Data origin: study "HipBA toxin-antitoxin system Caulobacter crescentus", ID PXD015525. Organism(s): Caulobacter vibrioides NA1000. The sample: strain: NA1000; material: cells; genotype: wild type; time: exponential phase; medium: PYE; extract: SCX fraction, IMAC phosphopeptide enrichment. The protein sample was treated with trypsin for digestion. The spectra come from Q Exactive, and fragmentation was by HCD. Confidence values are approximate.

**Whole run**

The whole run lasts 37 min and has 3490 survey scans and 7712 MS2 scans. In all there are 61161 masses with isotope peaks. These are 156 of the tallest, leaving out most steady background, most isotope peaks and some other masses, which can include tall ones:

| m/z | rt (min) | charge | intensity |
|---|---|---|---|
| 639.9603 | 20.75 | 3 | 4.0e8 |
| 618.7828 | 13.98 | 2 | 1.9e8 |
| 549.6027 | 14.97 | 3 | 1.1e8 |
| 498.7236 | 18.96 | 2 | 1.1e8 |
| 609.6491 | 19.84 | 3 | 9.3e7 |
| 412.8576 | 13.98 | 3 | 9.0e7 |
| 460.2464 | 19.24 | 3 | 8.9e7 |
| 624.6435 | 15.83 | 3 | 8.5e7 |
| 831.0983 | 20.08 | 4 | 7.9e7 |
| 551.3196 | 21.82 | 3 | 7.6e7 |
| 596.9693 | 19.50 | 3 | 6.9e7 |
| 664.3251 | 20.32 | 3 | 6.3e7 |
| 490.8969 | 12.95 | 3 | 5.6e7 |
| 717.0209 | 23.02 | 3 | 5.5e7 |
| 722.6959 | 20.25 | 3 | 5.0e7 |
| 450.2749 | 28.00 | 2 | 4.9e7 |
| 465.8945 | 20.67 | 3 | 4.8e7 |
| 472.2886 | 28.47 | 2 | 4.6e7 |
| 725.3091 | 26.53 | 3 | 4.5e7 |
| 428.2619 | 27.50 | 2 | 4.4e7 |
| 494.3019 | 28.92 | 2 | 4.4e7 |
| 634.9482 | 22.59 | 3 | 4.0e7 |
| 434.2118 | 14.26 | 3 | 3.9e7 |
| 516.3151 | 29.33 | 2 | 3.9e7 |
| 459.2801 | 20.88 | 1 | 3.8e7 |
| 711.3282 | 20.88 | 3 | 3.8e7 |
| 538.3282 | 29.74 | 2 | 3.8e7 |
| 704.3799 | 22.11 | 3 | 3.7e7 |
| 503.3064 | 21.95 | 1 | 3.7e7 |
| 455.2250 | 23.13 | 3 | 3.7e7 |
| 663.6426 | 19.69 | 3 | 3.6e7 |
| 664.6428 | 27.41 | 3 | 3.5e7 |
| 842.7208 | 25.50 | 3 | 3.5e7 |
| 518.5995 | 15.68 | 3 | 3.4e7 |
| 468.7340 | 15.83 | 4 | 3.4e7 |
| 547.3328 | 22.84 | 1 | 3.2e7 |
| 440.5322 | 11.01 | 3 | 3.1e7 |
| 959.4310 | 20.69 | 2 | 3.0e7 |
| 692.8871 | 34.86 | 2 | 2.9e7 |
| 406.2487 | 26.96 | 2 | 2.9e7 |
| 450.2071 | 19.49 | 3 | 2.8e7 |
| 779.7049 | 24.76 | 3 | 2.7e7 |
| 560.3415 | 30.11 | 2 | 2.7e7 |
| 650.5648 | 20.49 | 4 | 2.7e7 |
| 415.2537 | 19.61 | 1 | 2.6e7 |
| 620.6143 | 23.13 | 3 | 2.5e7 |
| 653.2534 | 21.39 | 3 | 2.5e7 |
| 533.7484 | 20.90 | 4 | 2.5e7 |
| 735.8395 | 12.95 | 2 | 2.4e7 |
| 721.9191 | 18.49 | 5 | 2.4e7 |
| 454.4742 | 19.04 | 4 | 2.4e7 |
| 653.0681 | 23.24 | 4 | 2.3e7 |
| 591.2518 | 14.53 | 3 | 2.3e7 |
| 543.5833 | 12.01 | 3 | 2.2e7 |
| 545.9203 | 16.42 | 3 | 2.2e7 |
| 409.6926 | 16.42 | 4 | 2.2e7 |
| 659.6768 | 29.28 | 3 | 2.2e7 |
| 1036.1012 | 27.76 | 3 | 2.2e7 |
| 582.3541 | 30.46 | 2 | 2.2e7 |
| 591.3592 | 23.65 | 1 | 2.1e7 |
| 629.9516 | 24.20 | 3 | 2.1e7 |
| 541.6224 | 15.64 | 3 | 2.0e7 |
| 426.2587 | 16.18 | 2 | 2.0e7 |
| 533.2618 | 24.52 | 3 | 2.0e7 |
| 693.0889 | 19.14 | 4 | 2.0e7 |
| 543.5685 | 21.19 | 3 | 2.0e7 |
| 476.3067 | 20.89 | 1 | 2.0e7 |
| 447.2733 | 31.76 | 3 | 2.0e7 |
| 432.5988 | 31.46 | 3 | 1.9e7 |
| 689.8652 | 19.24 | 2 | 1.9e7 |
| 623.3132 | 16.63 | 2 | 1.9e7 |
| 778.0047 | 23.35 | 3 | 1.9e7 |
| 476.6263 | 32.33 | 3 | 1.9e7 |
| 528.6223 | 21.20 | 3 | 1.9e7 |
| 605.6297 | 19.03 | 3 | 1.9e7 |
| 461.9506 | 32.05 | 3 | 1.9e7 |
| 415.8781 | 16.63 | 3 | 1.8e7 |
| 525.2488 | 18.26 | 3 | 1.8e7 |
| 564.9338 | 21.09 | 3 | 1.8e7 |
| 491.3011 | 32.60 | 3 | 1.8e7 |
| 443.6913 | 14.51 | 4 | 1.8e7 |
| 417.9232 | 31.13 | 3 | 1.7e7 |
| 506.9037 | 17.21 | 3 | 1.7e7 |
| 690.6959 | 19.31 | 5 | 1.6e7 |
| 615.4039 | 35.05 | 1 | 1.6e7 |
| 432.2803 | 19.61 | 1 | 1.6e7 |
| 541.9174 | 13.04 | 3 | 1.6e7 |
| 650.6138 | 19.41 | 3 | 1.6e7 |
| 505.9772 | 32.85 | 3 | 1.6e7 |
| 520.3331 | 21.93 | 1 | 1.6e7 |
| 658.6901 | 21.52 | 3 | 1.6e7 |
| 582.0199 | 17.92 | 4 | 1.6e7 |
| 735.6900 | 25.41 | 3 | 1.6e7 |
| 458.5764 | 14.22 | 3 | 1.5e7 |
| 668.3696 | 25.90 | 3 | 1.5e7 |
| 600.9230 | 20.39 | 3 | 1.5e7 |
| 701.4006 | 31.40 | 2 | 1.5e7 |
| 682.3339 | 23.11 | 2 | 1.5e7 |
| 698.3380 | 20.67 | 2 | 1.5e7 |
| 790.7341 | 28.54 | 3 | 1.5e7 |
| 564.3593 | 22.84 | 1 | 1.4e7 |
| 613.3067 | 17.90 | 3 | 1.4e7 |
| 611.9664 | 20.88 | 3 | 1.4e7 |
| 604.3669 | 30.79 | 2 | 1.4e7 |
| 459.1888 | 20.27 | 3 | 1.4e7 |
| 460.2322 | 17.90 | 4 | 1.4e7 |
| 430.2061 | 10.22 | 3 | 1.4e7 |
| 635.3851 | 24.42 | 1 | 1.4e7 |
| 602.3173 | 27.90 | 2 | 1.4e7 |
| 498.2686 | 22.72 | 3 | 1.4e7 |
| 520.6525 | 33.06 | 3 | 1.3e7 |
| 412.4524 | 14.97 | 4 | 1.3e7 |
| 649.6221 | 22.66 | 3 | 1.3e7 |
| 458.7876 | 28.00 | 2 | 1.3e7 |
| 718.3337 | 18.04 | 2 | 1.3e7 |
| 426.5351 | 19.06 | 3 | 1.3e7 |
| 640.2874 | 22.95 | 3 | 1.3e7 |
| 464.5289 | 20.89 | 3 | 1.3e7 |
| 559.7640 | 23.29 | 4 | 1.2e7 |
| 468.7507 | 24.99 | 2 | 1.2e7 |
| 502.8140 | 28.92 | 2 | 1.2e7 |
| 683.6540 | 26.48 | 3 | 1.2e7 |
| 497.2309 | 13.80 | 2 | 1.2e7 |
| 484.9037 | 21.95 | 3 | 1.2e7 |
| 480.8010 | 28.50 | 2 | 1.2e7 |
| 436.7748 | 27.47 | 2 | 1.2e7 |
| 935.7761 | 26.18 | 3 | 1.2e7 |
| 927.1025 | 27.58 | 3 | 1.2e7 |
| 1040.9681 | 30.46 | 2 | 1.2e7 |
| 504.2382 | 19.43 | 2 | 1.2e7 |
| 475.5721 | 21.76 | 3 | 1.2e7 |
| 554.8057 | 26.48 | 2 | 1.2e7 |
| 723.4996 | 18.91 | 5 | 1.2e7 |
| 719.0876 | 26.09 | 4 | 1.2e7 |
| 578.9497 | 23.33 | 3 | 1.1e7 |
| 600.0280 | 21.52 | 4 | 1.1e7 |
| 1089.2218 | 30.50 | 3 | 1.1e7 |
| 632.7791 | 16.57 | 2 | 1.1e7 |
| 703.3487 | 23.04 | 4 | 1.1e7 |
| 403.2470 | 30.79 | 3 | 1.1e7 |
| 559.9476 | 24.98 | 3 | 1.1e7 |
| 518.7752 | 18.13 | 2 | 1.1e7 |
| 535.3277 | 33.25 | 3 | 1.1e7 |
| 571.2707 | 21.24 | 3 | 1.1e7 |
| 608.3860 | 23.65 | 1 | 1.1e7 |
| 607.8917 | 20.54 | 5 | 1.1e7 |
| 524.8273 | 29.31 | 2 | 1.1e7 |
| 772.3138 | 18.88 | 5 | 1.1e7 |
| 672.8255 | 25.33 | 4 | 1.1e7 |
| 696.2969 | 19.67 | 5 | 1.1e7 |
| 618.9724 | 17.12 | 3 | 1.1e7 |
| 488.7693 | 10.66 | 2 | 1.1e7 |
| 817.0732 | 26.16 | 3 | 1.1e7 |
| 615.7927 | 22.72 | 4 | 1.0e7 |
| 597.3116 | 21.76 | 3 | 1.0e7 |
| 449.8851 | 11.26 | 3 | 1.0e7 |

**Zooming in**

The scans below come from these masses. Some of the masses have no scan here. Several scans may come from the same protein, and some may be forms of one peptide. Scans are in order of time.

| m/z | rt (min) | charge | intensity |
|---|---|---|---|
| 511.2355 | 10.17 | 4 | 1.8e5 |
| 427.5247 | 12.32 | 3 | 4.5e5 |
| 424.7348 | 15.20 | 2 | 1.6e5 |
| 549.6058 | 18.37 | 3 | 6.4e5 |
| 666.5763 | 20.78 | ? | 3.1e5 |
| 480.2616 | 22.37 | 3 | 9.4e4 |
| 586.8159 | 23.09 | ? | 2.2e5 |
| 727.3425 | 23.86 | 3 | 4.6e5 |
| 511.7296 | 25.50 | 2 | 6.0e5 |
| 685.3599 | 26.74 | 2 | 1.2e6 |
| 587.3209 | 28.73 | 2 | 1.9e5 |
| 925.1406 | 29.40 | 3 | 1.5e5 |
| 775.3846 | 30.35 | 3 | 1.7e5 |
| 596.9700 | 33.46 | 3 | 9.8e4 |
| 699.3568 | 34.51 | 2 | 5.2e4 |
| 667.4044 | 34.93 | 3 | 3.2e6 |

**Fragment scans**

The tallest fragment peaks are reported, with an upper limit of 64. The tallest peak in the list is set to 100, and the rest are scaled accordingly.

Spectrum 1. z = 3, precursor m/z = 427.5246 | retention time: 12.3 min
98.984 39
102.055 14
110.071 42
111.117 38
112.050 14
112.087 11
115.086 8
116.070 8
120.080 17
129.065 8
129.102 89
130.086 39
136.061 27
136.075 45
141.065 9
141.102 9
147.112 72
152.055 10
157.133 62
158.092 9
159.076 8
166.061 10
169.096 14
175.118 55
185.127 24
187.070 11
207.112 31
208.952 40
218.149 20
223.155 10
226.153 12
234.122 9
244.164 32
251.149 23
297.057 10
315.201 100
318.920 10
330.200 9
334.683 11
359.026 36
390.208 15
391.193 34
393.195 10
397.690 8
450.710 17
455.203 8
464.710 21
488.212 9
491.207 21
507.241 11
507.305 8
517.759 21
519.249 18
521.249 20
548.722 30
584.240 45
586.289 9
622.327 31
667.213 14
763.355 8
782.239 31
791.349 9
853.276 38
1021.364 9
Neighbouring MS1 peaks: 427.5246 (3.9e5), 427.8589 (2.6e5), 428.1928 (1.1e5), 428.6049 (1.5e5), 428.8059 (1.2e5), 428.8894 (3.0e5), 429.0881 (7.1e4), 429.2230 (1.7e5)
Annotation: none
Likeliest peptide: not identified

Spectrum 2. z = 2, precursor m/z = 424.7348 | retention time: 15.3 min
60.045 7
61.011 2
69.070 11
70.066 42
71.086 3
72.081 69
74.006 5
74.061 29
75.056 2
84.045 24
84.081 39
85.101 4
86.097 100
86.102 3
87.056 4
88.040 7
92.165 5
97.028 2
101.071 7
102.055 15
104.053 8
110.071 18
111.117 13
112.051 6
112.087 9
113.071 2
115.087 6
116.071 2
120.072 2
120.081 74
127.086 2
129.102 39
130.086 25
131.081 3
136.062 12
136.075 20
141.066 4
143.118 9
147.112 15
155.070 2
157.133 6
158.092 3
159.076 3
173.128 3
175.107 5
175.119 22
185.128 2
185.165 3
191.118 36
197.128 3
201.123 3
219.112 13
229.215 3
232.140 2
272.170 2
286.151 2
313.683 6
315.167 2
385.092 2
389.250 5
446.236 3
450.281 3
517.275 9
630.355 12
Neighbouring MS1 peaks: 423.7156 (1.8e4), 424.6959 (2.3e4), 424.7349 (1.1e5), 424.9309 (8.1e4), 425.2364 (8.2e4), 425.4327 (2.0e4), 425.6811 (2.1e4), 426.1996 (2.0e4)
Annotation:
| m/z | ion |
|---|---|
| 86.097 | imm. L/I |
| 120.081 | imm. F |
| 84.081 | imm. K-NH3 |
| 129.102 | y1-H2O |
| 191.118 | a2 |
| 130.086 | y1-NH3 |
| 147.112 | y1 |
| 219.112 | b2 |
| 630.355 | y6 |
| 517.275 | b5 |
| 87.056 | imm. N |
| 446.236 | y4 |
| 201.123 | y2-NH3 |
| 315.167 | y3-NH3 |
Likeliest peptide: AFLANNAK
Match probability: 0.50
Source protein: Peptidyl-prolyl cis-trans isomerase (CCNA_02889, A0A0H3CBQ0), if the peptide is right

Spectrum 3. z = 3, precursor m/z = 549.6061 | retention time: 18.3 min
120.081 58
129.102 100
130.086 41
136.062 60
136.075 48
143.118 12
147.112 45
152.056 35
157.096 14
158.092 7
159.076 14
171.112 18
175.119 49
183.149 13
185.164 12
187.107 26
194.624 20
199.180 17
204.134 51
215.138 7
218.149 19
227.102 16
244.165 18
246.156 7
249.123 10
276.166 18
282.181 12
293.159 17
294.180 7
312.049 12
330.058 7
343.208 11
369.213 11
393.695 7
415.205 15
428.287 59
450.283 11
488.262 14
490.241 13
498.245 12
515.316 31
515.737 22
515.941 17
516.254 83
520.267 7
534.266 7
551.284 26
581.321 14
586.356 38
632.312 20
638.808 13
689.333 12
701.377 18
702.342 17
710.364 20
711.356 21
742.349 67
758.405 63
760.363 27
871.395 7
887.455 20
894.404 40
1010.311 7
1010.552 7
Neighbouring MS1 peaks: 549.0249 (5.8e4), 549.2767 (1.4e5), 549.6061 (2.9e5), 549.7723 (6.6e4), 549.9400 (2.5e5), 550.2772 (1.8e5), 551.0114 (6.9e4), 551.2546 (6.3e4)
Annotation:
| m/z | ion |
|---|---|
| 129.102 | y1-H2O |
| 516.254 | b4-H2O |
| 742.349 | b6-H2O |
| 758.405 | y8 |
| 428.287 | y4 |
| 120.081 | imm. F |
| 147.112 | y1 |
| 130.086 | y1-NH3 |
| 586.356 | y6 |
| 515.316 | y5 |
| 760.363 | b6 |
| 887.455 | y9 |
| 218.149 | y2 |
| 701.377 | y7 |
| 415.205 | b3-H2O |
| 282.181 | int PLA |
| 369.213 | int ASPL |
| 249.123 | a2 |
| 871.395 | b7-H2O |
| 534.266 | b4 |
Likeliest peptide: EFRTPEEGDASPLAK
Match probability: 0.99
Source protein: Mitochondrial-type Fe-S cluster assembly protein NFU (CCNA_00060, A0A0H3C5V1)

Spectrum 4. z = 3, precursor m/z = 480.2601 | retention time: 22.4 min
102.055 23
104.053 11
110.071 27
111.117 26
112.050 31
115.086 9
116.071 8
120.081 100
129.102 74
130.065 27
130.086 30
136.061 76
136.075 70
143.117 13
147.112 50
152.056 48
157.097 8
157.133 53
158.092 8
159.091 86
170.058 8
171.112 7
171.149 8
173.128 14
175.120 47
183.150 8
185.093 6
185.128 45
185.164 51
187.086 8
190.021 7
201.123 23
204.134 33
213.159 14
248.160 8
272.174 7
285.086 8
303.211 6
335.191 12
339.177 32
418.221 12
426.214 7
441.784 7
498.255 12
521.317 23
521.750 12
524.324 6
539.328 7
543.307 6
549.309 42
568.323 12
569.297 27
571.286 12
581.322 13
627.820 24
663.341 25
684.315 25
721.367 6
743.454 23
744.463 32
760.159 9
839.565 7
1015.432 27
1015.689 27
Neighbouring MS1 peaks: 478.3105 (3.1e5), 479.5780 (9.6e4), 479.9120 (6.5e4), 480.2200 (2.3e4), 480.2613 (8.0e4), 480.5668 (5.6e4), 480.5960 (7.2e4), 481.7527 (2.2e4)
Annotation:
| m/z | ion |
|---|---|
| 120.081 | imm. F |
| 129.102 | y1-H2O |
| 136.075 | imm. Y |
| 157.133 | a2 |
| 147.112 | y1 |
| 185.128 | b2 |
| 204.134 | y2 |
| 130.086 | y1-NH3 |
| 663.341 | y12++ |
| 627.820 | y11++ |
| 102.055 | imm. E |
| 521.750 | y9++ |
| 571.286 | y10++ |
Likeliest peptide: IALVGDRAFYEGK
Match probability: 0.85
Source protein: Glutathione hydrolase proenzyme (CCNA_00103, A0A0H3C2R7)

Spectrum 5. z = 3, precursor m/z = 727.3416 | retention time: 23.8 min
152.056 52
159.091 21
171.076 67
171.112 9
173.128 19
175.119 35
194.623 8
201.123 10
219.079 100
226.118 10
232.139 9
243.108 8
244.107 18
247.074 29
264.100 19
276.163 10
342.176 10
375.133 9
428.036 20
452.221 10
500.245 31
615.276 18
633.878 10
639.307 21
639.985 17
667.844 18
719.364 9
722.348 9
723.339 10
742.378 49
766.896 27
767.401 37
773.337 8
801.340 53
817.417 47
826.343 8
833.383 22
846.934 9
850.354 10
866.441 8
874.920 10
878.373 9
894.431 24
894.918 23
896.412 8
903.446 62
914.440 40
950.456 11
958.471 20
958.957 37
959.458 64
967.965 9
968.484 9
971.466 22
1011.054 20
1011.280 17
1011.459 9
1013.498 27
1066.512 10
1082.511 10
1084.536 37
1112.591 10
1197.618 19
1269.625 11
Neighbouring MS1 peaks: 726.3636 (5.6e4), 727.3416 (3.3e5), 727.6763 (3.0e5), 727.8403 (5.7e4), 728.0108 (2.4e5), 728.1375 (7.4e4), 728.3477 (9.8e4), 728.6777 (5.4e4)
Annotation:
| m/z | ion |
|---|---|
| 219.079 | a2 |
| 959.458 | y17-NH3++ M+1 |
| 903.446 | y16++ |
| 801.340 | y6 |
| 817.417 | y14++ |
| 914.440 | y7 |
| 958.957 | y17-NH3++ |
| 767.401 | y13++ M+1 |
| 1084.536 | y9 |
| 500.245 | y4 |
| 247.074 | b2 |
| 766.896 | y13++ |
| 1013.498 | y8 |
| 894.431 | y16-H2O++ |
| 894.918 | y16-NH3++ |
| 159.091 | imm. W |
| 958.471 | y17-H2O++ |
| 1197.618 | y10 |
| 667.844 | y11++ |
| 615.276 | y5 |
| 874.920 | y15++ |
| 1066.512 | y9-H2O |
| 171.112 | int AV |
| 375.133 | b3 |
| 896.412 | y7-H2O |
Likeliest peptide: DMQGDTPTHLAVIWDHSEK
Match probability: 0.99
Source protein: DNA polymerase I (polA, A0A0H3CCK5)

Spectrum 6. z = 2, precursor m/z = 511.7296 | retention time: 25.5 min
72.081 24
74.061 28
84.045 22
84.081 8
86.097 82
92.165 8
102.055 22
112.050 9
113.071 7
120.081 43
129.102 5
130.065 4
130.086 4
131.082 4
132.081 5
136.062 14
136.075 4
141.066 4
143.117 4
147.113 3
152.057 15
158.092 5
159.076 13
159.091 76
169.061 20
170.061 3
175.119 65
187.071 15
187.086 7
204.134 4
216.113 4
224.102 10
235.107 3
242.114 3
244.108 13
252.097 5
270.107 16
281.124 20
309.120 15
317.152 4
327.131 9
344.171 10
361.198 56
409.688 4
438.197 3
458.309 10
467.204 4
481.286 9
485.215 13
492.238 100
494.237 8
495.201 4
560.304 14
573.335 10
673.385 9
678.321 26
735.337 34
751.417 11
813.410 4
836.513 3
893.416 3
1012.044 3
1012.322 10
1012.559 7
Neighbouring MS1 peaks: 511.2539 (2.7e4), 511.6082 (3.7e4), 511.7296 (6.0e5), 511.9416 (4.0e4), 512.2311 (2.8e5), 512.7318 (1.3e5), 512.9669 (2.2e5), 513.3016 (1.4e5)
Annotation:
| m/z | ion |
|---|---|
| 492.238 | y3 |
| 159.091 | imm. W |
| 175.119 | y1 |
| 361.198 | y2 |
| 735.337 | y5 |
| 74.061 | imm. T |
| 678.321 | y4 |
| 102.055 | a1 |
| 84.045 | imm. E-H2O |
| 169.061 | b2-H2O |
| 270.107 | b3-H2O |
| 187.071 | b2 |
| 159.076 | a2 |
| 244.108 | int GW |
| 344.171 | y2-NH3 |
| 327.131 | b4-H2O |
| 158.092 | y1-NH3 |
| 216.113 | int GW-CO |
| 409.688 | y6-H2O++ |
| 893.416 | y7 |
| 438.197 | y7-H2O++ |
Likeliest peptide: EGTGWMWR
Match probability: 0.99
Source protein: NADH-quinone oxidoreductase subunit F (nuoF, A0A0H3C9B9)

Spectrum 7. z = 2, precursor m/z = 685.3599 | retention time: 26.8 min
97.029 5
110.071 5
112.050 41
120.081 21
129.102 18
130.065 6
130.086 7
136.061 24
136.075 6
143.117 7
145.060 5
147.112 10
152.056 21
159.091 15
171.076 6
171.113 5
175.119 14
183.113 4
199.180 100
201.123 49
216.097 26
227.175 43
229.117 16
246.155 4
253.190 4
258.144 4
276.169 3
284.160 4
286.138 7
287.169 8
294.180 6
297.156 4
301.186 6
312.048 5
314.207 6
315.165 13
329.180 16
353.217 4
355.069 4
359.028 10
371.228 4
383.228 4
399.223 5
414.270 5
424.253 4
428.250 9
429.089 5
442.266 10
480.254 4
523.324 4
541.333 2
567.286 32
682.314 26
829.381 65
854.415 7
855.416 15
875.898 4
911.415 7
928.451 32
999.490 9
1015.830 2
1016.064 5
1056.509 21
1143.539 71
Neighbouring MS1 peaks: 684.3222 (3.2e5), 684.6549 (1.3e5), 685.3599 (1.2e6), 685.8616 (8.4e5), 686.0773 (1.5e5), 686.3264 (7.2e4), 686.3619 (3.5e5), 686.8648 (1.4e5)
Annotation:
| m/z | ion |
|---|---|
| 199.180 | a2 |
| 1143.539 | y11 |
| 829.381 | y7 |
| 201.123 | int LS |
| 227.175 | b2 |
| 567.286 | y5 |
| 928.451 | y8 |
| 216.097 | int SGA |
| 682.314 | y6 |
| 1056.509 | y10 |
| 120.081 | imm. F |
| 329.180 | int LSGA |
| 175.119 | y1 |
| 315.165 | int SGAV |
| 442.266 | b5 |
| 999.490 | y9 |
| 143.117 | int AV-CO |
| 911.415 | y8-NH3 |
| 314.207 | b3 |
| 145.060 | int SG |
| 414.270 | a5 |
| 171.113 | int AV |
| 183.113 | int LS-H2O |
| 480.254 | y4 |
| 424.253 | b5-H2O |
| 246.155 | y2 |
| 353.217 | b4-H2O |
| 371.228 | b4 |
| 258.144 | int LSG |
| 523.324 | b6-H2O |
| 541.333 | b6 |
Likeliest peptide: LLSGAVFDSSFAR
Match probability: 0.99
Source protein: Peptidyl-prolyl cis-trans isomerase (CCNA_02889, A0A0H3CBQ0)

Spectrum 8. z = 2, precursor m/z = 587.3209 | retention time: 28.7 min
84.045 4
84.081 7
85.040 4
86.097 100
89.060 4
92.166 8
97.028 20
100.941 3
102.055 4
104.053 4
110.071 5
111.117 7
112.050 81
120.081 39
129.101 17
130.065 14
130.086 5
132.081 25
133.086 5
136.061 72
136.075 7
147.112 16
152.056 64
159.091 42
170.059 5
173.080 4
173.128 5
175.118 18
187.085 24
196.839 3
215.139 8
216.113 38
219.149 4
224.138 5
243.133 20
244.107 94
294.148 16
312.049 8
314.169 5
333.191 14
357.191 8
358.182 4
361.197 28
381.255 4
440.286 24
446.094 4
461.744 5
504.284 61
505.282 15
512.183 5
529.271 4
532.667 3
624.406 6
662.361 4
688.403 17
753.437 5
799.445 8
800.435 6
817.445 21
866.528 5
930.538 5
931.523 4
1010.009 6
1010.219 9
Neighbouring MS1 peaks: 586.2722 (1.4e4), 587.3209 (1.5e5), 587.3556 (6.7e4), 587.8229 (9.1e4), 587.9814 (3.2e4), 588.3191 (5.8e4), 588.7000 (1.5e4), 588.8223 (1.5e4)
Annotation:
| m/z | ion |
|---|---|
| 86.097 | imm. L/I |
| 244.107 | b2 |
| 504.284 | y4 |
| 159.091 | imm. W |
| 216.113 | a2 |
| 440.286 | y4-CH4SO |
| 817.445 | y7 |
| 243.133 | int LE |
| 129.101 | y1-H2O |
| 688.403 | y6 |
| 294.148 | y2 |
| 147.112 | y1 |
| 357.191 | b3 |
| 799.445 | y7-H2O |
| 215.139 | int LE-CO |
| 84.081 | imm. K-NH3 |
| 624.406 | y6-CH4SO |
| 314.169 | int LEA |
| 930.538 | y8 |
| 130.086 | y1-NH3 |
| 866.528 | y8-CH4SO |
| 104.053 | imm. M |
| 102.055 | imm. E |
| 84.045 | imm. E-H2O |
Likeliest peptide: GWLEALPLM(ox)K
Match probability: 0.99
Source protein: Peptidyl-prolyl cis-trans isomerase (CCNA_02889, A0A0H3CBQ0)

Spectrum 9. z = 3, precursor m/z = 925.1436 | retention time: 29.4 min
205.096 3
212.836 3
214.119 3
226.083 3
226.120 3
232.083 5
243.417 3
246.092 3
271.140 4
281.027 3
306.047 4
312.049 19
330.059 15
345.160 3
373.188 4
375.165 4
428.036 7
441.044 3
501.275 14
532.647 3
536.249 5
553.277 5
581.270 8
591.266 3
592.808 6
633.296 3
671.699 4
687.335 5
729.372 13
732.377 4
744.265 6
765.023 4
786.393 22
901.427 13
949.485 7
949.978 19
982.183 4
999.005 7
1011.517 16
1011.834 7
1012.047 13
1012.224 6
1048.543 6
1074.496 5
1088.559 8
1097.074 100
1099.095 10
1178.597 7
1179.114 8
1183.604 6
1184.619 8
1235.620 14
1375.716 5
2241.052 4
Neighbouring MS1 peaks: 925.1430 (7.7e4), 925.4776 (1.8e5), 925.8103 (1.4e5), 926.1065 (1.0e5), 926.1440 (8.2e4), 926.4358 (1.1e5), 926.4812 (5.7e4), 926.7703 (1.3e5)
Annotation:
| m/z | ion |
|---|---|
| 1097.074 | y21++ |
| 1235.620 | y23++ |
| 581.270 | b5 |
| 1088.559 | y21-NH3++ |
| 1178.597 | y22++ |
| 999.005 | y19++ |
| 949.485 | y18++ |
| 1183.604 | y11 |
| 1048.543 | y20++ |
| 553.277 | a5 |
| 375.165 | int NYP |
| 271.140 | int GVN |
| 373.188 | int SWV |
| 205.096 | b2 |
| 214.119 | int GVG |
Likeliest peptide: FGVNYPVVGSWVIGDQPAGVGVREDR
Match probability: 0.90
Source protein: Glutathionylspermidine synthase family (CCNA_02446, A0A0H3CAN6)

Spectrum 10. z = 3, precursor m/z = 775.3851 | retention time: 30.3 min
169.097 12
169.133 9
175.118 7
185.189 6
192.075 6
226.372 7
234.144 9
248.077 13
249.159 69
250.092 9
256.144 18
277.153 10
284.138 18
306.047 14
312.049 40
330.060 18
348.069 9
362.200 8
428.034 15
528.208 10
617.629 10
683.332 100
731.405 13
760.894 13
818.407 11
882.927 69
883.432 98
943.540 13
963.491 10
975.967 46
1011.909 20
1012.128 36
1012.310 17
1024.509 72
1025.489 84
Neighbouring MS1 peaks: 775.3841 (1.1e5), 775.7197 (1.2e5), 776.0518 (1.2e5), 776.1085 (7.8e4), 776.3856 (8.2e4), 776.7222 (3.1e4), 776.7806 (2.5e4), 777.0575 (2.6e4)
Annotation:
| m/z | ion |
|---|---|
| 683.332 | y18+++ |
| 883.432 | y16++ M+1 |
| 882.927 | y16++ |
| 249.159 | a2 |
| 975.967 | y17++ |
| 731.405 | y8 |
| 760.894 | y14++ |
| 818.407 | y15++ |
| 277.153 | b2 |
| 528.208 | int PWED |
| 234.144 | y2 |
| 362.200 | y4 |
Likeliest peptide: LYPWEDMLREPYAANIAGSK
Match probability: 0.90
Source protein: Glutathionylspermidine synthase family (CCNA_02446, A0A0H3CAN6)

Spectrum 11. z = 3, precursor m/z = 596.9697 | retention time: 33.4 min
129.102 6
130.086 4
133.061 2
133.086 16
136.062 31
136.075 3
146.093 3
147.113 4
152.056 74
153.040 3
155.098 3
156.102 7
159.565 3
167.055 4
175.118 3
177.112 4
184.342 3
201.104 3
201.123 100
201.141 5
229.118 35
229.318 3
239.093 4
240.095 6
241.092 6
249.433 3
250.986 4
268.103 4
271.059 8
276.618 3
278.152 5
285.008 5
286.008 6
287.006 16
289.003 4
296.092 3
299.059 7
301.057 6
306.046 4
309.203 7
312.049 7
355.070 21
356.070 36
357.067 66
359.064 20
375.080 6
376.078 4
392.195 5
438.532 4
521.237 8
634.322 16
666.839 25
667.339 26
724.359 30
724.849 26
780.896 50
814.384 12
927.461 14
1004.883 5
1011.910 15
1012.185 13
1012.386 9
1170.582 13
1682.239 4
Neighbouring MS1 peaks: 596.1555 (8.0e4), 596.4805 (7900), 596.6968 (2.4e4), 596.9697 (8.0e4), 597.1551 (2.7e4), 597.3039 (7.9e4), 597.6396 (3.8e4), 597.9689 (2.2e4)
Annotation:
| m/z | ion |
|---|---|
| 201.123 | a2 |
| 780.896 | y13++ |
| 229.118 | b2 |
| 724.359 | y12++ |
| 667.339 | y11++ M+1 |
| 666.839 | y11++ |
| 634.322 | y5 |
| 521.237 | y4 |
| 129.102 | y1-H2O |
| 392.195 | y3 |
| 278.152 | y2 |
| 147.113 | y1 |
| 130.086 | y1-NH3 |
Likeliest peptide: DILDAGRDWIIENMK
Match probability: 0.99
Source protein: NADH-quinone oxidoreductase subunit F (nuoF, A0A0H3C9B9)

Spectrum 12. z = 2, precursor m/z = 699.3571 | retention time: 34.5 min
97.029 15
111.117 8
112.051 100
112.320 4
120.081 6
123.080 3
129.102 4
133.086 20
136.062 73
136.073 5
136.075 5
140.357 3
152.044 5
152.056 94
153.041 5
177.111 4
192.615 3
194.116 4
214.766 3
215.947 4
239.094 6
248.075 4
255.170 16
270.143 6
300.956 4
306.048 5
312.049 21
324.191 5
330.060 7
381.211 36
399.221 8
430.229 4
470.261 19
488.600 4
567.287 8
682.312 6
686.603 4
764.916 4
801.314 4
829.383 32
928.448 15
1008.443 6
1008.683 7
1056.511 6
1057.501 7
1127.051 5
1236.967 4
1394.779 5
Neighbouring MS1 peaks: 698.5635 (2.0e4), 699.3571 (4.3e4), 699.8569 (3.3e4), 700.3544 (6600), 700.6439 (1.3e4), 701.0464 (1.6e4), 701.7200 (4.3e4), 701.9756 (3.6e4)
Relative to scan 7, the neutral mass is about 27.99 Da heavier. The peaks in common include scan 7's y5, y6, y7, y8 and y10. Shifted by that mass: that scan's b2 to 255.170, b4 to 399.221, b5 to 470.261.
Annotation:
| m/z | ion |
|---|---|
| 381.211 | b4-H2O |
| 829.383 | y7 |
| 470.261 | b5 |
| 255.170 | b2 |
| 928.448 | y8 |
| 399.221 | b4 |
| 567.287 | y5 |
| 1056.511 | y10 |
| 682.312 | y6 |
| 120.081 | imm. F |
| 324.191 | b3-H2O |
Likeliest peptide: (fo)-LLSGAVFDSSFAR
Match probability: 0.90
Source protein: Peptidyl-prolyl cis-trans isomerase (CCNA_02889, A0A0H3CBQ0)

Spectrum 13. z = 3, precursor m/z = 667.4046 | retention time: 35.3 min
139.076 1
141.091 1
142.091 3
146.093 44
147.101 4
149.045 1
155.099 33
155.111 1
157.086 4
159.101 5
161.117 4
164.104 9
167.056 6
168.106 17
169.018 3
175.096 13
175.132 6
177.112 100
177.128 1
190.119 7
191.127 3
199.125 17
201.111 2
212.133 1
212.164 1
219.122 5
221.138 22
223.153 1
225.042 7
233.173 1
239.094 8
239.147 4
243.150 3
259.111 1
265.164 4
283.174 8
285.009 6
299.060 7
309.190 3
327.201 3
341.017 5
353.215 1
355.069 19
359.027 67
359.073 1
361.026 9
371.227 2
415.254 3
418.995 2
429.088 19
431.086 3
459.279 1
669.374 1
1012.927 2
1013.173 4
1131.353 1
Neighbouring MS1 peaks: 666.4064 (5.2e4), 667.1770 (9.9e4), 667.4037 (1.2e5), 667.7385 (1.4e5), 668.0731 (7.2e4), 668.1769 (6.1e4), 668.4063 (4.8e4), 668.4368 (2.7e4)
Annotation: none
Likeliest peptide: unidentified

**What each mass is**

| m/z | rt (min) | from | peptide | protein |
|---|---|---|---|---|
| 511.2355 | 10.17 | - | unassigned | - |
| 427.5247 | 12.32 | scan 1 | unassigned | - |
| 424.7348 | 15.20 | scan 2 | AFLANNAK (uncertain) | Peptidyl-prolyl cis-trans isomerase (A0A0H3CBQ0), if the peptide is right |
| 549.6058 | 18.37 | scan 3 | EFRTPEEGDASPLAK | Mitochondrial-type Fe-S cluster assembly protein NFU (A0A0H3C5V1) |
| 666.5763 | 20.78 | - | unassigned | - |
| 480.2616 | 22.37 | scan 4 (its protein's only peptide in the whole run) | IALVGDRAFYEGK | Glutathione hydrolase proenzyme (A0A0H3C2R7) (rests on one peptide) |
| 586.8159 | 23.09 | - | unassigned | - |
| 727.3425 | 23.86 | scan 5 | DMQGDTPTHLAVIWDHSEK | polA |
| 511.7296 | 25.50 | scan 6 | EGTGWMWR | nuoF |
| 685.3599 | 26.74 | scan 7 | LLSGAVFDSSFAR | Peptidyl-prolyl cis-trans isomerase (A0A0H3CBQ0) |
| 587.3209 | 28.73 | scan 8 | GWLEALPLM(ox)K | Peptidyl-prolyl cis-trans isomerase (A0A0H3CBQ0) |
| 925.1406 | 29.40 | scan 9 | FGVNYPVVGSWVIGDQPAGVGVREDR | Glutathionylspermidine synthase family (A0A0H3CAN6) |
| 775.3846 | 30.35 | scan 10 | LYPWEDMLREPYAANIAGSK | Glutathionylspermidine synthase family (A0A0H3CAN6) |
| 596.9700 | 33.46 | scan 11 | DILDAGRDWIIENMK | nuoF |
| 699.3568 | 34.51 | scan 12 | (fo)-LLSGAVFDSSFAR | Peptidyl-prolyl cis-trans isomerase (A0A0H3CBQ0) |
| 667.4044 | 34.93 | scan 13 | probably a PEG-type polymer or detergent, in a series 44.026 Da apart in neutral mass | - |

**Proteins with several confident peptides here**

- Scans 6 and 11: 2 peptides of NADH-quinone oxidoreductase subunit F (nuoF, A0A0H3C9B9). These scans cover residues 37-51 and 357-364 of its 439 residues.
- Scans 7, 8 and 12: 2 peptides of Peptidyl-prolyl cis-trans isomerase (CCNA_02889, A0A0H3CBQ0). These scans cover residues 91-103 and 117-126 of its 168 residues. Scan 2 may belong here too.
- Scans 9 and 10: 2 peptides of Glutathionylspermidine synthase family (CCNA_02446, A0A0H3CAN6). These scans cover residues 232-251 and 345-370 of its 387 residues.